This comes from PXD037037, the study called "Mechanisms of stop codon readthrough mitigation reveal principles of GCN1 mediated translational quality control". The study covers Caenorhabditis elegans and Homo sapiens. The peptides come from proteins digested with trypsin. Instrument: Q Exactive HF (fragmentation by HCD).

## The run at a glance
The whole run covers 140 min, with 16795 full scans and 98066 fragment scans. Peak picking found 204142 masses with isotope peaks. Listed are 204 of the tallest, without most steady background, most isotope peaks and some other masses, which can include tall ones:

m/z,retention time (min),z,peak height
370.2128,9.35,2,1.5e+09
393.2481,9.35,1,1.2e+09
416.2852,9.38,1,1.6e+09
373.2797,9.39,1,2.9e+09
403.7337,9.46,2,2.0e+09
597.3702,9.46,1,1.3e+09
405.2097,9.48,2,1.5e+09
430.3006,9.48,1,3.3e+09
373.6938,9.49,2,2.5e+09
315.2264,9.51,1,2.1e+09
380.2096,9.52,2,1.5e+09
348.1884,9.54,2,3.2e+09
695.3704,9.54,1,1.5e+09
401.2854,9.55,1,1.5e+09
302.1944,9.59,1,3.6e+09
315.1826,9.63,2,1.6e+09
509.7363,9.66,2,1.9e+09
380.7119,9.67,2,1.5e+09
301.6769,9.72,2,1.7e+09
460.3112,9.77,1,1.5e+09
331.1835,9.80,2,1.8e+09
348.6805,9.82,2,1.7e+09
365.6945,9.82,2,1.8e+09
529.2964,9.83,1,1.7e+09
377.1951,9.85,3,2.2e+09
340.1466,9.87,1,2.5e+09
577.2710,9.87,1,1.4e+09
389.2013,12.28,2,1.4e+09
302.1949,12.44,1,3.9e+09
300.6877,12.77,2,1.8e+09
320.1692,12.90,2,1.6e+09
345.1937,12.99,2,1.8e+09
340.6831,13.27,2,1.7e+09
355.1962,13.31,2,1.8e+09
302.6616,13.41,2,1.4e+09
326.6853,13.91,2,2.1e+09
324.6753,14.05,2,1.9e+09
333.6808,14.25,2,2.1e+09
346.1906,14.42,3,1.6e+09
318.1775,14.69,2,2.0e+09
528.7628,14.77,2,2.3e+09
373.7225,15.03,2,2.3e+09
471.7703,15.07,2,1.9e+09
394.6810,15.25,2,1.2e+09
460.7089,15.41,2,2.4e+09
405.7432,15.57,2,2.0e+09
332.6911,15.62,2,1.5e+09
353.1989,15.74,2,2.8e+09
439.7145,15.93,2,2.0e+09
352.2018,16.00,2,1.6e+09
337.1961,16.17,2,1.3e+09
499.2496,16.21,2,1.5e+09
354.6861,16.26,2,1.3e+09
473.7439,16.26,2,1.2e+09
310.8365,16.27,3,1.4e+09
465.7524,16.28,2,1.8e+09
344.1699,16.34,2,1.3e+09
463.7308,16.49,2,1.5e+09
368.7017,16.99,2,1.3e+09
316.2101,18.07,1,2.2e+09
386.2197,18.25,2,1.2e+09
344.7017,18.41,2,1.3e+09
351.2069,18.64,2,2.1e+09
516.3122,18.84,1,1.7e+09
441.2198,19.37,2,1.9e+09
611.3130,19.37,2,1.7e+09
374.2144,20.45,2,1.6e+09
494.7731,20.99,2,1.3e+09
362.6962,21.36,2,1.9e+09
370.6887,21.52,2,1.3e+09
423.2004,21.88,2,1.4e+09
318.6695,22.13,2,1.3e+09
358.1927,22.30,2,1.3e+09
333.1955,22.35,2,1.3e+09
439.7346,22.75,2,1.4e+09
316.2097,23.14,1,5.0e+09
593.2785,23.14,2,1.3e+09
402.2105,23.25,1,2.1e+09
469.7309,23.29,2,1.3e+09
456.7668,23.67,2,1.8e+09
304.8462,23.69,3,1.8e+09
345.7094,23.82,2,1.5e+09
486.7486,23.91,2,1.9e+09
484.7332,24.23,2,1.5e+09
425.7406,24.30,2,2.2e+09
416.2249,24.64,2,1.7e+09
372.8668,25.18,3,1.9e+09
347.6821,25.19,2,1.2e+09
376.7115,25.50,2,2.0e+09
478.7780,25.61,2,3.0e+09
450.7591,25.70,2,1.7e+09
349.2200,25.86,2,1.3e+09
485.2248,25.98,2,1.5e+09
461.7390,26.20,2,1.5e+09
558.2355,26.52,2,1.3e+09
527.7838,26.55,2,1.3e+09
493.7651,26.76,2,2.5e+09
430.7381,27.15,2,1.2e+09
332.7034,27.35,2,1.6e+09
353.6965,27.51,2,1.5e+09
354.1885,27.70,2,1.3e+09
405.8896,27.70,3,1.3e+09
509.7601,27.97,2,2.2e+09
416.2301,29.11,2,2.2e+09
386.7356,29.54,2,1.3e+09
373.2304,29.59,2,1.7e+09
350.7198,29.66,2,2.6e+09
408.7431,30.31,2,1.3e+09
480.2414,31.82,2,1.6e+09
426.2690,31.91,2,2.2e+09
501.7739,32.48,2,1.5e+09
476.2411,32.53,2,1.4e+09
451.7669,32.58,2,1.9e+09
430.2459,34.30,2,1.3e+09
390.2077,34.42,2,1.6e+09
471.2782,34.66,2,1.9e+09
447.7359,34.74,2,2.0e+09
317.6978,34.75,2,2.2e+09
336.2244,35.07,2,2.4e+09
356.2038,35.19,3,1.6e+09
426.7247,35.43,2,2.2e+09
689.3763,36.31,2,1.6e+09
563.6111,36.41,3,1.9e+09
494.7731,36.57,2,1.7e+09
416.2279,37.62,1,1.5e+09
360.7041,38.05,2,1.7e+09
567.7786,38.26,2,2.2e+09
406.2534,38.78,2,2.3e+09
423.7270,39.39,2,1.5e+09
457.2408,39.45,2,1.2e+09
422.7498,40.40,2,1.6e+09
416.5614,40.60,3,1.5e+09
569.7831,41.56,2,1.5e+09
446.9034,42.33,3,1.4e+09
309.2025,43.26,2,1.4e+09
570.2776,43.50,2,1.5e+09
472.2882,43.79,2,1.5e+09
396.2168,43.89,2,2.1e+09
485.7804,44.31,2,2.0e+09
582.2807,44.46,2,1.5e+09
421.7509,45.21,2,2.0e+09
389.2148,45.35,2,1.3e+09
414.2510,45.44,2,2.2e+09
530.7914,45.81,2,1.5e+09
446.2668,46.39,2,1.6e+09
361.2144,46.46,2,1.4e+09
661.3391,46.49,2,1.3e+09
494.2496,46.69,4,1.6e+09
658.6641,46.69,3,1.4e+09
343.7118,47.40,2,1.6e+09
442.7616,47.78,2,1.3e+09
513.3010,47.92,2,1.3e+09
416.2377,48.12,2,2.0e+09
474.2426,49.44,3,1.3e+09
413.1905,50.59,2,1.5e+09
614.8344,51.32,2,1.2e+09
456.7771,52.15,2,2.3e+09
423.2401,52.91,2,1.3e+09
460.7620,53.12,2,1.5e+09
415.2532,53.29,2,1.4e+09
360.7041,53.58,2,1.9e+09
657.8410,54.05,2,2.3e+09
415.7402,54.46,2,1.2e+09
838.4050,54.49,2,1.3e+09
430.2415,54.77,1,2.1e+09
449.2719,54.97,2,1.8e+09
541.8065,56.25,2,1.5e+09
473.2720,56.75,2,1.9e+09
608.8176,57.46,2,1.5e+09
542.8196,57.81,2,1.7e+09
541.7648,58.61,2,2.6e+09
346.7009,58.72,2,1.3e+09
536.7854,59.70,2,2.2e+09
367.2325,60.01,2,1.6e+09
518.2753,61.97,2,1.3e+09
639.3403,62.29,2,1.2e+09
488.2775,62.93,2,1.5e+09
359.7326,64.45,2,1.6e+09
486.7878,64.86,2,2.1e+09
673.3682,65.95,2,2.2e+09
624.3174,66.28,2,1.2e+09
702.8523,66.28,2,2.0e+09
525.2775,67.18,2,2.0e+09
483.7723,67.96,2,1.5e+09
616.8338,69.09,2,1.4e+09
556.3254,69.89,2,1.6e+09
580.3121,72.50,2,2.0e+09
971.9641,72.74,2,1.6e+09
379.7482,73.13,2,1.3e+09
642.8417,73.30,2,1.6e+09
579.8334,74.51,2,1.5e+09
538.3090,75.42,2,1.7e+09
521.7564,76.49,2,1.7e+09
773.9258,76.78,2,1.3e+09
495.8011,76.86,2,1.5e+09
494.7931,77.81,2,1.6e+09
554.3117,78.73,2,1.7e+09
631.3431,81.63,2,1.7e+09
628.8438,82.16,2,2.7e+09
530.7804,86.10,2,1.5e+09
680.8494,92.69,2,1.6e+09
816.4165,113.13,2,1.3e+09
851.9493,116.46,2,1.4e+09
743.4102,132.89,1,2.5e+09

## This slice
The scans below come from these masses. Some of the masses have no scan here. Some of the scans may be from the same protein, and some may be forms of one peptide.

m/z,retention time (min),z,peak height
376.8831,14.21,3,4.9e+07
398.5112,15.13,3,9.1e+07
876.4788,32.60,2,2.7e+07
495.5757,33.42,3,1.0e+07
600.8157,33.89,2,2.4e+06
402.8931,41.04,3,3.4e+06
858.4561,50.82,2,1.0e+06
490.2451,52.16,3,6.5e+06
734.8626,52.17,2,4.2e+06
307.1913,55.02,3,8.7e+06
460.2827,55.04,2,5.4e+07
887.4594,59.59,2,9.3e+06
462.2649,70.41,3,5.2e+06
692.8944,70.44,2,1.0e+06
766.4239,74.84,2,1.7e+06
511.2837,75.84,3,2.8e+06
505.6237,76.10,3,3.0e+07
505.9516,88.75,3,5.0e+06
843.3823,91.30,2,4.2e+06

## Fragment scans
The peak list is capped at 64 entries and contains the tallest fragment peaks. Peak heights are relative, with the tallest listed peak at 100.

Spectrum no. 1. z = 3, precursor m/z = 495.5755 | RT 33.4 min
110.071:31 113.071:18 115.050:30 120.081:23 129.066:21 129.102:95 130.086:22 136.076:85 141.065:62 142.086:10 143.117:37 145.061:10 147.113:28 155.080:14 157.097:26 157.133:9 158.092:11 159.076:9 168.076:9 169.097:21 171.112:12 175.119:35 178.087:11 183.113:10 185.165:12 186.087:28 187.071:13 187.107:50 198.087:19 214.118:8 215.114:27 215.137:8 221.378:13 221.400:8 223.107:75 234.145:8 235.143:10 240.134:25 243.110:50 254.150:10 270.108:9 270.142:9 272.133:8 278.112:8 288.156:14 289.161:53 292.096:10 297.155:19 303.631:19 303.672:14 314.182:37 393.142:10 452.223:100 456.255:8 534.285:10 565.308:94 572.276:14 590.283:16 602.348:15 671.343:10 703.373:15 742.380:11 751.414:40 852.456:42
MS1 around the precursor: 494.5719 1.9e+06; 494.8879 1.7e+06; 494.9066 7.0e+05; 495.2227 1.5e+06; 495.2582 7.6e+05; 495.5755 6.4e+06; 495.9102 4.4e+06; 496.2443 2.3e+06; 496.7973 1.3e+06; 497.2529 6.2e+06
Leading candidate: GGAGVGSM[+15.9949]TK[+58.0055]IYGGR
Chance of being right: 75%
Lower-ranked matches: something unlisted 25%
Fragment matches:
175.119: y1
289.161: y3
452.223: y4
565.308: y5
751.414: y6
852.456: y7
572.276: y10++
115.050: b2
186.087: b3
243.110: b4
215.114: y2-NH3
272.133: y3-NH3
168.076: b3-H2O
158.092: a3
214.118: int GVG
278.112: int YGG
292.096: int GSM[+15.9949]
393.142: int GSM[+15.9949]T
136.076: Imm-Y

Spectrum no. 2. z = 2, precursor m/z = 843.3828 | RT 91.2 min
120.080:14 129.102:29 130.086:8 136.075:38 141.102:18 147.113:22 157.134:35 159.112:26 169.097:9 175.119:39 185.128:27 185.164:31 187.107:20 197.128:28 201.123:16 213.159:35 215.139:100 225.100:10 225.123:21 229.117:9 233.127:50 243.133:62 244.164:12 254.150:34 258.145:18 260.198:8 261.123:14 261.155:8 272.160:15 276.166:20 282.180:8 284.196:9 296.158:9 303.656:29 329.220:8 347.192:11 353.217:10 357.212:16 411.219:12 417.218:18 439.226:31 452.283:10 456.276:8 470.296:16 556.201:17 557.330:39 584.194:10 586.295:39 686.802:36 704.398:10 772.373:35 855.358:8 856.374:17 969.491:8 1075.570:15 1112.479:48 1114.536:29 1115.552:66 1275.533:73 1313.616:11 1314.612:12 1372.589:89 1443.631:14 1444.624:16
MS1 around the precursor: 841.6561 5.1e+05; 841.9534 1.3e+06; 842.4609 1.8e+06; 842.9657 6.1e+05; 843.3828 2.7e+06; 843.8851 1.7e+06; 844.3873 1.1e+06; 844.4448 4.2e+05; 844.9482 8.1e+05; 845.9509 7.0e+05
Leading candidate: ELAPYD[-18.0106]ENWFYTR
Chance of being right: 75%
Lower-ranked matches: ELAPYDE[-18.0106]NWFYTR 10%
Fragment matches under the best match:
175.119: y1
276.166: y2
439.226: y3
586.295: y4
772.373: y5
1112.479: y8
1275.533: y9
1372.589: y10
686.802: y10++
1443.631: y11
243.133: b2
411.219: b4
225.123: b2-H2O
296.158: b3-H2O
215.139: a2
141.102: int AP-CO
157.134: int LA-CO
169.097: int AP
185.128: int LA
233.127: int PY-CO
261.123: int PY
282.180: int LAP
120.080: Imm-F
136.075: Imm-Y
1444.624: y11 isotope

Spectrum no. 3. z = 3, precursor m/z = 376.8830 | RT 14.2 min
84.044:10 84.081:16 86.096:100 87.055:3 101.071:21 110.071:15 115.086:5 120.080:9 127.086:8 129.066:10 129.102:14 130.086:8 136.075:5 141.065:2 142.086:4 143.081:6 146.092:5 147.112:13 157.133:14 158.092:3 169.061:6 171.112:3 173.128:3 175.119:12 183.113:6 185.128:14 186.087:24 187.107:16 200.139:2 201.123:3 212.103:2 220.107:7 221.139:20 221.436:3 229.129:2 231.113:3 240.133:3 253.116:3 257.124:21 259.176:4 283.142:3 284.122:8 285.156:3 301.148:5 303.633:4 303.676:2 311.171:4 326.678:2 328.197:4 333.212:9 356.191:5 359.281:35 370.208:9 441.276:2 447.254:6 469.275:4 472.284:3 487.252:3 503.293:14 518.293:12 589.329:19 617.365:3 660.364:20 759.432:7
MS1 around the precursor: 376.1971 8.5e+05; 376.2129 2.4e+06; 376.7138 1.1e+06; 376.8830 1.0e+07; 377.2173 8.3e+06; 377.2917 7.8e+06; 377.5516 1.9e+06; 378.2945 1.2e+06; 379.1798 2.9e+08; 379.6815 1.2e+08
Leading candidate: IAGQVAAANK[+58.0055]K
Chance of being right: 75%
Lower-ranked matches: something unlisted 25%
Fragment matches:
147.112: y1
333.212: y2
447.254: y3
518.293: y4
589.329: y5
660.364: y6
759.432: y7
185.128: b2
370.208: b4
469.275: b5
129.102: y1-H2O
130.086: y1-NH3
157.133: a2
257.124: int AGQ
285.156: int GQV
356.191: int AGQV
84.044: Imm-Q-NH3
84.081: Imm-K-NH3
86.096: Imm-L/I
87.055: Imm-N
101.071: Imm-Q

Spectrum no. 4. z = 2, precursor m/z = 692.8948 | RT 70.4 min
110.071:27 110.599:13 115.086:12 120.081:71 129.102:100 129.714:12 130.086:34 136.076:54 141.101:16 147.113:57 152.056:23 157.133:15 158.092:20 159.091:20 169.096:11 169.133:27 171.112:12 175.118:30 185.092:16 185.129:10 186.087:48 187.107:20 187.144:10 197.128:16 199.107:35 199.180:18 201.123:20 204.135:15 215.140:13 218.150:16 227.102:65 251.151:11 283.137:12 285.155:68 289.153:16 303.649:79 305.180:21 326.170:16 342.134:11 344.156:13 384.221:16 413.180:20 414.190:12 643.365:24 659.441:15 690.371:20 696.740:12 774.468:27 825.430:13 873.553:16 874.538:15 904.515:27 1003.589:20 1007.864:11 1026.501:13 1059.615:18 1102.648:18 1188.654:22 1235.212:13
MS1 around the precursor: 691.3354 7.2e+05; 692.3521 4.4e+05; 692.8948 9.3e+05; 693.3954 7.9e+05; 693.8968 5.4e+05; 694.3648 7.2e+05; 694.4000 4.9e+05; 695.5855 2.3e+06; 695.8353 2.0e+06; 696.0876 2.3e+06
Leading candidate: VPEWVDTVKLAK
Chance of being right: 99%
Fragment matches:
147.113: y1
218.150: y2
659.441: y6
774.468: y7
873.553: y8
1059.615: y9
1188.654: y10
643.365: y11++
197.128: b2
326.170: b3
129.102: y1-H2O
130.086: y1-NH3
201.123: y2-NH3
169.133: a2
413.180: int PEW
159.091: Imm-W

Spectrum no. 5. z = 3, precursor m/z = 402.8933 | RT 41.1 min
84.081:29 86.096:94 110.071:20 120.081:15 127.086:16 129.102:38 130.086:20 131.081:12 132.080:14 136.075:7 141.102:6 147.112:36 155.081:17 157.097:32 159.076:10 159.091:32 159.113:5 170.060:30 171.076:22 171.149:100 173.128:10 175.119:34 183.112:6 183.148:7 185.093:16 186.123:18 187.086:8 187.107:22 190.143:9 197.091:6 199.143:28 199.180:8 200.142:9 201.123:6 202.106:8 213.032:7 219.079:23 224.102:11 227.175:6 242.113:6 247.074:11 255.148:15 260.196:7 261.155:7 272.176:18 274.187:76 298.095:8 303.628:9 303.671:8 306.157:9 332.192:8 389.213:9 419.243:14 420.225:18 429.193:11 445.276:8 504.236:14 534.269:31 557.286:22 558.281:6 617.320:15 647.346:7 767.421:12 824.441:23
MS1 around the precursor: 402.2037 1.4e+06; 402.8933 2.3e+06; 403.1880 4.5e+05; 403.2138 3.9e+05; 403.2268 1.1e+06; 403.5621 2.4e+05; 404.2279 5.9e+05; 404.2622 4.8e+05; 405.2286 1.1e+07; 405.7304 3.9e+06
Leading candidate: VVSPGPLHC[+57.0215]LK
Chance of being right: 99%
Fragment matches:
147.112: y1
260.196: y2
420.225: y3
557.286: y4
767.421: y6
824.441: y7
199.143: b2
129.102: y1-H2O
130.086: y1-NH3
202.106: y3-NH3++
171.149: a2
224.102: int SPG-H2O
242.113: int SPG
84.081: Imm-K-NH3
86.096: Imm-L/I
110.071: Imm-H

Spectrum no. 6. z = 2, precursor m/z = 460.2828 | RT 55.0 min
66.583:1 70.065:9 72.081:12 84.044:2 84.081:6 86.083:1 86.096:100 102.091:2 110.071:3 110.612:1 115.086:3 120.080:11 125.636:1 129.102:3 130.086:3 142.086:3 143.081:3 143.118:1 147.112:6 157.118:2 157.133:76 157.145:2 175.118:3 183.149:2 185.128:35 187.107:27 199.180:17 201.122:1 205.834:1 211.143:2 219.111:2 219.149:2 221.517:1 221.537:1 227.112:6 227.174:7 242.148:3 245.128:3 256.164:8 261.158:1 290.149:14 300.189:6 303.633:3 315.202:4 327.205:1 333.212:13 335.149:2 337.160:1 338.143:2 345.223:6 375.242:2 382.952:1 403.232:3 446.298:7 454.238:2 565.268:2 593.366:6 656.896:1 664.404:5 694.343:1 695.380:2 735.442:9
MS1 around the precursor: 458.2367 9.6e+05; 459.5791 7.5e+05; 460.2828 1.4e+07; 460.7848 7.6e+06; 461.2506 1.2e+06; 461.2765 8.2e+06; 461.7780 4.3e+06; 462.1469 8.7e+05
Leading candidate: ALAAFLK[+58.0055]K
Chance of being right: 75%
Lower-ranked matches: something unlisted 25%
Fragment matches:
147.112: y1
333.212: y2
446.298: y3
593.366: y4
664.404: y5
735.442: y6
185.128: b2
256.164: b3
327.205: b4
129.102: y1-H2O
130.086: y1-NH3
315.202: y2-H2O
157.133: a2
115.086: int AA-CO
143.081: int AA
219.111: int AF
261.158: int FL
290.149: int AAF
300.189: int LK[+58.0055]
403.232: int LAAF
84.081: Imm-K-NH3
86.096: Imm-L/I
120.080: Imm-F

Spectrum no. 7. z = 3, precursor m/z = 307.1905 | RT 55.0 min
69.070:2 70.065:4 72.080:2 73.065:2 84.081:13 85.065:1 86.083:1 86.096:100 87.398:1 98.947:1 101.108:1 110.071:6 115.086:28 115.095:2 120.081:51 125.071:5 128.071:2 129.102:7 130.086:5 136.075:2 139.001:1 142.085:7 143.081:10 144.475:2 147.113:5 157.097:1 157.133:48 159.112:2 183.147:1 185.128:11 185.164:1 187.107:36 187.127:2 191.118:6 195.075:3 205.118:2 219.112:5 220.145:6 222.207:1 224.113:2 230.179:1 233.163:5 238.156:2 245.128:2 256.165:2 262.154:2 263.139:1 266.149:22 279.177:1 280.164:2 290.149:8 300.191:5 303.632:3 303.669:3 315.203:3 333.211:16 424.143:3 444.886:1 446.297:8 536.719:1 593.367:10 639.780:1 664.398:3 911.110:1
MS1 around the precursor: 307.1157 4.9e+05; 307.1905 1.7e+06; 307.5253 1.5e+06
Leading candidate: ALAAFLK[+58.0055]K
Chance of being right: 75%
Lower-ranked matches: something unlisted 25%
Fragment matches:
147.113: y1
333.211: y2
446.297: y3
593.367: y4
664.398: y5
185.128: b2
256.165: b3
129.102: y1-H2O
130.086: y1-NH3
315.203: y2-H2O
238.156: b3-H2O
157.133: a2
115.086: int AA-CO
143.081: int AA
191.118: int AF-CO
219.112: int AF
290.149: int AAF
300.191: int LK[+58.0055]
84.081: Imm-K-NH3
86.096: Imm-L/I
101.108: Imm-K
120.081: Imm-F

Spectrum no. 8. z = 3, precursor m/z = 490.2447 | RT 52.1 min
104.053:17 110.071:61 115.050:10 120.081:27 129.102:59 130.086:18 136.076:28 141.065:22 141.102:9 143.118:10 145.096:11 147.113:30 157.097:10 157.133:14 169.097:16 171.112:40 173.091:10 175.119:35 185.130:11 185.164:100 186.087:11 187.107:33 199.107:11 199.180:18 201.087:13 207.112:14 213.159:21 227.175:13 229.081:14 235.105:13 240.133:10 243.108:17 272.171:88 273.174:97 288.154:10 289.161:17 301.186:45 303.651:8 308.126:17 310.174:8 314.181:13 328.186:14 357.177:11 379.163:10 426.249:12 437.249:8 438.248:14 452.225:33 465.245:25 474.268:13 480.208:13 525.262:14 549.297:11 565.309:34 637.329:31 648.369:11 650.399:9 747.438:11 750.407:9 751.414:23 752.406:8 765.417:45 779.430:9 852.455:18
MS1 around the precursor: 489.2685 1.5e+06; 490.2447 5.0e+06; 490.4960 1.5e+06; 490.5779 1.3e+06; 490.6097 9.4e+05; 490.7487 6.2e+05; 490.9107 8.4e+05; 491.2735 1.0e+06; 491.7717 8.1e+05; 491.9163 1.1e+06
Leading candidate: GGAGVGSMTK[+58.0055]IYGGR
Chance of being right: 75%
Lower-ranked matches: something unlisted 25%
Fragment matches:
175.119: y1
289.161: y3
452.225: y4
565.309: y5
751.414: y6
852.455: y7
115.050: b2
186.087: b3
243.108: b4
104.053: Imm-M
136.076: Imm-Y

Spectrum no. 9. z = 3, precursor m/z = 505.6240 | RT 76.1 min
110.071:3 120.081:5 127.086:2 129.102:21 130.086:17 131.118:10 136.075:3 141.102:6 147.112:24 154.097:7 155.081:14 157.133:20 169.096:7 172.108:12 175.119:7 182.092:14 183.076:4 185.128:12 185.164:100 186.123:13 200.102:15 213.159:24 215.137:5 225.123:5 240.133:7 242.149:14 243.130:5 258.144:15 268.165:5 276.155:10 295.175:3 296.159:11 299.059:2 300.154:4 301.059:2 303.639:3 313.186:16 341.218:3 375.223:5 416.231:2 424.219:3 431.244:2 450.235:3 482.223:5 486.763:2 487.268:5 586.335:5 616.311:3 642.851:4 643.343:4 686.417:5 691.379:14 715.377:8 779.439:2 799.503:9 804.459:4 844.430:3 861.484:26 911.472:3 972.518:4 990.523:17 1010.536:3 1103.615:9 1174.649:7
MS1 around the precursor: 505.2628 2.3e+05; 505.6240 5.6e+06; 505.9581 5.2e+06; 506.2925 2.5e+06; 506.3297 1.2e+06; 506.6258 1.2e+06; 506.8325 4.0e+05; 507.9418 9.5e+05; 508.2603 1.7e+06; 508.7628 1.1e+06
Leading candidate: VLQALEGLK[+57.0215]MVEK
Chance of being right: 75%
Lower-ranked matches: something unlisted 25%
Fragment matches:
147.112: y1
276.155: y2
375.223: y3
691.379: y5
804.459: y6
861.484: y7
431.244: y7++
990.523: y8
1103.615: y9
1174.649: y10
213.159: b2
341.218: b3
129.102: y1-H2O
130.086: y1-NH3
258.144: y2-H2O
972.518: y8-H2O
486.763: y8-H2O++
642.851: y11-H2O++
643.343: y11-NH3++
185.164: a2
157.133: int AL-CO
172.108: int QA-CO
185.128: int AL
200.102: int QA
242.149: int LQ
300.154: int LEG
313.186: int LQA
416.231: int K[+57.0215]MV
487.268: int GLK[+57.0215]M

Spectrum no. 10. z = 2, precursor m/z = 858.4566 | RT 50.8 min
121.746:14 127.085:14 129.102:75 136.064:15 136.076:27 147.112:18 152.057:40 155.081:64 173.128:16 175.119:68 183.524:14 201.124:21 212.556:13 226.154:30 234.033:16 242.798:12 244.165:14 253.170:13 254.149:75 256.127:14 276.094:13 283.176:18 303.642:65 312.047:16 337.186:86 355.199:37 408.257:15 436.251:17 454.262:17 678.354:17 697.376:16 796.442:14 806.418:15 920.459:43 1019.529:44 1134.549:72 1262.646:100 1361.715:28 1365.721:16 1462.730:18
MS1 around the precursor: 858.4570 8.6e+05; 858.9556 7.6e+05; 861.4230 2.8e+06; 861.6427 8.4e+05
Leading candidate: PGVTVKDVNQQEFVR
Chance of being right: 99%
Fragment matches:
175.119: y1
678.354: y5
806.418: y6
920.459: y7
1019.529: y8
1134.549: y9
1262.646: y10
1361.715: y11
155.081: b2
254.149: b3
355.199: b4
454.262: b5
697.376: b7
796.442: b8
337.186: b4-H2O
436.251: b5-H2O
127.085: a2
226.154: a3
173.128: int VT-CO
201.124: int VT

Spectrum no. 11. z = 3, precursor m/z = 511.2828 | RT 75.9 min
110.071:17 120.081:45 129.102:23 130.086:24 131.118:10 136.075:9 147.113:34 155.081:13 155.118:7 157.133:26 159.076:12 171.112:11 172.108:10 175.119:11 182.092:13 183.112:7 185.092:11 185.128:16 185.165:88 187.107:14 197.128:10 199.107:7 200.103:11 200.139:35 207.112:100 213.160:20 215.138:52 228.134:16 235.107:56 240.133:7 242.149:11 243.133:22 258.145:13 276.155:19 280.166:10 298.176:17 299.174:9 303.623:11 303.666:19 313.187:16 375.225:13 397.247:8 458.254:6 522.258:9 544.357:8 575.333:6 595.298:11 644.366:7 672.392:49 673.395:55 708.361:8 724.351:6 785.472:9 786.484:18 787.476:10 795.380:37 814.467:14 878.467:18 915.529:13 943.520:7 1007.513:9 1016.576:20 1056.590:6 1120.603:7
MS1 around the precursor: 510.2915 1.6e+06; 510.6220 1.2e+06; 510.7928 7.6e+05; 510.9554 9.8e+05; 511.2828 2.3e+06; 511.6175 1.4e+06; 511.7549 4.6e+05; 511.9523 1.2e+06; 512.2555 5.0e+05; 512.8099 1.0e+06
Leading candidate: VLQALEGLK[+58.0055]M[+15.9949]VEK
Chance of being right: 75%
Lower-ranked matches: something unlisted 25%
Fragment matches:
147.113: y1
276.155: y2
375.225: y3
522.258: y4
708.361: y5
878.467: y7
1007.513: y8
1120.603: y9
213.160: b2
129.102: y1-H2O
130.086: y1-NH3
258.145: y2-H2O
644.366: y5-CH4SO
814.467: y7-CH4SO
1056.590: y9-CH4SO
185.165: a2
313.187: int LQA

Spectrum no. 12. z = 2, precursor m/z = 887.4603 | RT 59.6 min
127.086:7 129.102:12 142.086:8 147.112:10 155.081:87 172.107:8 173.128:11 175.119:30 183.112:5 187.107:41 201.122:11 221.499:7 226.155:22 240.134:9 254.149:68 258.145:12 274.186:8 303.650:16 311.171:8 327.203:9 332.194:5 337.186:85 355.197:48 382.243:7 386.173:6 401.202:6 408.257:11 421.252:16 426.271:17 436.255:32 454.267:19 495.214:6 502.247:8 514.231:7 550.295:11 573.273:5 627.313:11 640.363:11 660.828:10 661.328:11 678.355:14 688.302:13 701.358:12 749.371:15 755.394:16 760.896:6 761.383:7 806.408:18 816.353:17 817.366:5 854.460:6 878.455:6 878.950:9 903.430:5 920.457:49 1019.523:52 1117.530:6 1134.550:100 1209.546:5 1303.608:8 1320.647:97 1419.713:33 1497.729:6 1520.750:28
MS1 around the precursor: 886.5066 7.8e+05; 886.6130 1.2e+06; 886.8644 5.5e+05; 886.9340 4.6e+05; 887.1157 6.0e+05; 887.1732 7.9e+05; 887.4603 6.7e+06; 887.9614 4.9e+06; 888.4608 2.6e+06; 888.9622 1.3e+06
Relative to scan 10, this peptide measures about 58.01 Da heavier. Shared peaks include that scan's b4, b5, y1, y5, y6, y7, y8 and y9. Shifted by that mass: that scan's b7 to 755.394, b8 to 854.460, y10 to 1320.647, y11 to 1419.713.
Leading candidate: PGVTVK[+58.0055]DVNQQEFVR
Chance of being right: 75%
Lower-ranked matches: something unlisted 25%
Fragment matches:
175.119: y1
274.186: y2
421.252: y3
550.295: y4
678.355: y5
806.408: y6
920.457: y7
1019.523: y8
1134.550: y9
1320.647: y10
660.828: y10++
1419.713: y11
1520.750: y12
760.896: y12++
155.081: b2
254.149: b3
355.197: b4
454.267: b5
640.363: b6
755.394: b7
854.460: b8
661.328: y5-NH3
903.430: y7-NH3
1117.530: y9-NH3
1303.608: y10-NH3
701.358: y11-H2O++
337.186: b4-H2O
436.255: b5-H2O
127.086: a2
226.155: a3
327.203: a4
426.271: a5
878.455: precursor-H2O++
878.950: precursor-NH3++
173.128: int VT-CO
183.112: int VT-H2O
201.122: int VT
240.134: int GVT-H2O
258.145: int GVT
401.202: int VK[+58.0055]D
502.247: int TVK[+58.0055]D

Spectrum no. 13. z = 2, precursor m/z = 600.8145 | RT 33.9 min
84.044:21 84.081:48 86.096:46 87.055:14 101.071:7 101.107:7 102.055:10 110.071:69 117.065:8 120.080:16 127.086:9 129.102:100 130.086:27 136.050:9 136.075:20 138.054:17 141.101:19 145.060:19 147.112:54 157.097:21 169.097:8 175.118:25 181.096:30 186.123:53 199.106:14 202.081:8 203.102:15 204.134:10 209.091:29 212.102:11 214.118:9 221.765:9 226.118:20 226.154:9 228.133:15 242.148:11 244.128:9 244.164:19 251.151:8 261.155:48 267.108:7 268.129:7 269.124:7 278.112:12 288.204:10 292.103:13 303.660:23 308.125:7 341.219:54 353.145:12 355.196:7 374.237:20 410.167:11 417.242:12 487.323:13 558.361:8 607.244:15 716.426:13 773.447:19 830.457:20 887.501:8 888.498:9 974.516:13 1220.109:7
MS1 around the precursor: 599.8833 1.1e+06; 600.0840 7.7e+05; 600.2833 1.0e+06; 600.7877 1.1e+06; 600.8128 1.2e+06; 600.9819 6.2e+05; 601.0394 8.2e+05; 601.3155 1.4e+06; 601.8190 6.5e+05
Leading candidate: EPSGGGGTALLNK
Chance of being right: 99%
Fragment matches:
147.112: y1
261.155: y2
374.237: y3
487.323: y4
558.361: y5
716.426: y7
773.447: y8
830.457: y9
887.501: y10
974.516: y11
129.102: y1-H2O
130.086: y1-NH3
244.128: y2-NH3
209.091: b2-H2O
353.145: b4-H2O
410.167: b5-H2O
102.055: a1
199.106: a2
202.081: int SGG
341.219: int LLN
84.044: Imm-E-H2O
84.081: Imm-K-NH3
86.096: Imm-L/I
87.055: Imm-N
101.107: Imm-K
888.498: y10 isotope

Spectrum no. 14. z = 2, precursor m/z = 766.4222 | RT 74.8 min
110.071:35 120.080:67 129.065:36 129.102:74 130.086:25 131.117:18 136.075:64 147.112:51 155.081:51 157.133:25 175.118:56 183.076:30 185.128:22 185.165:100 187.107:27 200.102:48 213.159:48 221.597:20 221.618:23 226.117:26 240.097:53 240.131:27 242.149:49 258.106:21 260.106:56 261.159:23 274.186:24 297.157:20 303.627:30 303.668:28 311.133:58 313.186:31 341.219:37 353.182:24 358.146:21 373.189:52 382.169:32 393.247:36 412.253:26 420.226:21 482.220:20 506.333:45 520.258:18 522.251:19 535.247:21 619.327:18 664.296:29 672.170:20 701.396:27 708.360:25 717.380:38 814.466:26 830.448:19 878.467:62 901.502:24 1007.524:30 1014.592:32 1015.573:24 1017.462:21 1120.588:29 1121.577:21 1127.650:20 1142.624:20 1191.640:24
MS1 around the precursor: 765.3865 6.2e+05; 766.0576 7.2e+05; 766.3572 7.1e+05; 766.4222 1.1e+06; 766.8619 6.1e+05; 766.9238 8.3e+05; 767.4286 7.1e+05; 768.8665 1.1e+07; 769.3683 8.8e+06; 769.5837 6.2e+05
Leading candidate: VLQALEGLK[+58.0055]M[+15.9949]VEK
Chance of being right: 75%
Lower-ranked matches: something unlisted 25%
Fragment matches:
147.112: y1
522.251: y4
708.360: y5
878.467: y7
1007.524: y8
1120.588: y9
1191.640: y10
213.159: b2
341.219: b3
412.253: b4
129.102: y1-H2O
130.086: y1-NH3
814.466: y7-CH4SO
185.165: a2
313.186: int LQA

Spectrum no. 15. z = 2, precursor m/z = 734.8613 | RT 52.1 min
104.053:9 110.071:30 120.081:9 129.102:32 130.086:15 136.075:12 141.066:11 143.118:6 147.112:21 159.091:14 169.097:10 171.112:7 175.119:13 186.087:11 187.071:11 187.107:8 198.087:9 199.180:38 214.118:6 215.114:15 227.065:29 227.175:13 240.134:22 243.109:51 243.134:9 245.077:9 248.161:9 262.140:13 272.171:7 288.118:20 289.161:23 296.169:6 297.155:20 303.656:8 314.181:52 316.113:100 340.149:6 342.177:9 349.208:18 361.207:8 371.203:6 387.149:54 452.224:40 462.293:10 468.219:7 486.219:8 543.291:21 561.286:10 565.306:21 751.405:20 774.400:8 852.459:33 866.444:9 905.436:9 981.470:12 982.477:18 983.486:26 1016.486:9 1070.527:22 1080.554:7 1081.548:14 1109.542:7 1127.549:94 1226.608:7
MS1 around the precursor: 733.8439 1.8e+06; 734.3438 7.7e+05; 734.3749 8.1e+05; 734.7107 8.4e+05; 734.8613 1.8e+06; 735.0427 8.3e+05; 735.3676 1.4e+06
Leading candidate: GGAGVGSMTK[+58.0055]IYGGR
Chance of being right: 75%
Lower-ranked matches: something unlisted 25%
Fragment matches:
175.119: y1
289.161: y3
452.224: y4
565.306: y5
751.405: y6
852.459: y7
983.486: y8
1070.527: y9
1127.549: y10
1226.608: y11
186.087: b3
243.109: b4
342.177: b5
215.114: y2-NH3
1109.542: y10-H2O
468.219: b7-H2O
314.181: a5
214.118: int GVG
104.053: Imm-M
136.075: Imm-Y

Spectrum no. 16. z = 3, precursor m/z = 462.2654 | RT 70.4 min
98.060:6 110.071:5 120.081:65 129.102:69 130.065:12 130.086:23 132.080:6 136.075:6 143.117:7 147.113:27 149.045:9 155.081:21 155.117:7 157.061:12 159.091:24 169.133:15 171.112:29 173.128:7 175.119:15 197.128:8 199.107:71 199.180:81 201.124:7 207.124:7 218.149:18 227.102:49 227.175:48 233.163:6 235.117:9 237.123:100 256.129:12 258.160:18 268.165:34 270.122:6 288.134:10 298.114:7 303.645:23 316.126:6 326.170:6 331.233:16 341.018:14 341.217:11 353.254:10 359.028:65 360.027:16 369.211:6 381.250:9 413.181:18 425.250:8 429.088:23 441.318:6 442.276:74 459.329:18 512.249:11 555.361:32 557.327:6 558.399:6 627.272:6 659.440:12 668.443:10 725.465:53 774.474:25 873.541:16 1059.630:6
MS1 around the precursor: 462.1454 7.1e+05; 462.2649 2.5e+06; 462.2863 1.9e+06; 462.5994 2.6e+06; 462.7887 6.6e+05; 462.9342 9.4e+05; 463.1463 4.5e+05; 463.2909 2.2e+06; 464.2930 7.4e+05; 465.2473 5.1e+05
The same neutral mass as scan 4, at another charge and at about the same time. Recurring here: scan 4's b2, b3, y1, y2, y6, y7, y8 and y9.
Leading candidate: VPEWVDTVKLAK
Chance of being right: 99%
Fragment matches:
147.113: y1
218.149: y2
331.233: y3
459.329: y4
558.399: y5
659.440: y6
774.474: y7
873.541: y8
1059.630: y9
197.128: b2
326.170: b3
512.249: b4
129.102: y1-H2O
130.086: y1-NH3
201.124: y2-NH3
441.318: y4-H2O
169.133: a2
159.091: Imm-W

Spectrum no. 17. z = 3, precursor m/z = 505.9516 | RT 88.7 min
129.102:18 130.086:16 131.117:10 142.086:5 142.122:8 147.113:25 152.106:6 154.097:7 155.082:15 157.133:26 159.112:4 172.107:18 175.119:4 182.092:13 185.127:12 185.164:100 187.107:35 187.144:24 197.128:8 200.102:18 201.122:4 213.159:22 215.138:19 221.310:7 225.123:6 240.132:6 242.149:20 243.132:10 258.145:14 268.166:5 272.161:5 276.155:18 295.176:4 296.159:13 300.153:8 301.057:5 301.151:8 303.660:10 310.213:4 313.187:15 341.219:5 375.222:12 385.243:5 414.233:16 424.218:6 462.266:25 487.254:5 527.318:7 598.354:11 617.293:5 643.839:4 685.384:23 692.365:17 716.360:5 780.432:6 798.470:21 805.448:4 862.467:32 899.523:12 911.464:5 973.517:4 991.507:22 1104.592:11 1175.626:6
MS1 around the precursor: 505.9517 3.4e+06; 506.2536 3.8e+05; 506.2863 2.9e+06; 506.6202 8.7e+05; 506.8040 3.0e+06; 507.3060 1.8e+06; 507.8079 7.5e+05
Leading candidate: VLQALEGLK[+58.0055]MVEK
Chance of being right: 75%
Lower-ranked matches: something unlisted 25%
Fragment matches:
147.113: y1
276.155: y2
375.222: y3
692.365: y5
805.448: y6
862.467: y7
991.507: y8
1104.592: y9
1175.626: y10
213.159: b2
341.219: b3
129.102: y1-H2O
130.086: y1-NH3
258.145: y2-H2O
487.254: y8-H2O++
643.839: y11-NH3++
185.164: a2
157.133: int AL-CO
172.107: int QA-CO
185.127: int AL
200.102: int QA
215.138: int LE-CO
225.123: int LE-H2O
242.149: int LQ
243.132: int LE
300.153: int LEG
313.187: int LQA

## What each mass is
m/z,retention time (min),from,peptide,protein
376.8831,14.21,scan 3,IAGQVAAANK[+58.0055]K (uncertain),"RPS19, if the peptide is right"
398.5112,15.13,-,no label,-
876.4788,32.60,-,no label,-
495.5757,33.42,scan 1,GGAGVGSM[+15.9949]TK[+58.0055]IYGGR (uncertain),"RPS19, if the peptide is right"
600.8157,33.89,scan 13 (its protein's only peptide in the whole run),EPSGGGGTALLNK,ZFP36L2 (rests on one peptide)
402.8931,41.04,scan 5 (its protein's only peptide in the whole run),VVSPGPLHC[+57.0215]LK,SLC25A36 (rests on one peptide)
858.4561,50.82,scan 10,PGVTVKDVNQQEFVR,RPS19
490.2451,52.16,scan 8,GGAGVGSMTK[+58.0055]IYGGR (uncertain),"RPS19, if the peptide is right"
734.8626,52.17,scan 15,GGAGVGSMTK[+58.0055]IYGGR (uncertain),"RPS19, if the peptide is right"
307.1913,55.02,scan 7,ALAAFLK[+58.0055]K (uncertain),"RPS19, if the peptide is right"
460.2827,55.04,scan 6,ALAAFLK[+58.0055]K (uncertain),"RPS19, if the peptide is right"
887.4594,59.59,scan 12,PGVTVK[+58.0055]DVNQQEFVR (uncertain),"RPS19, if the peptide is right"
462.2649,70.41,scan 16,VPEWVDTVKLAK,RPS19
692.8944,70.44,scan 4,VPEWVDTVKLAK,RPS19
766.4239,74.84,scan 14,VLQALEGLK[+58.0055]M[+15.9949]VEK (uncertain),"RPS19, if the peptide is right"
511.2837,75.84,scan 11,VLQALEGLK[+58.0055]M[+15.9949]VEK (uncertain),"RPS19, if the peptide is right"
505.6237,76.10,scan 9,VLQALEGLK[+57.0215]MVEK (uncertain),"RPS19, if the peptide is right"
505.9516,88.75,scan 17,VLQALEGLK[+58.0055]MVEK (uncertain),"RPS19, if the peptide is right"
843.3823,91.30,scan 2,ELAPYD[-18.0106]ENWFYTR (site uncertain),RPS19

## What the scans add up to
- Scans 2, 4, 10 and 16: 3 peptides of Small ribosomal subunit protein eS19 (RPS19, P39019, Homo sapiens). These scans cover residues 2-16, 30-41 and 44-56 of its 145 residues. Scans 1, 3, 6, 7, 8, 9, 11, 12, 14, 15 and 17 may belong here too.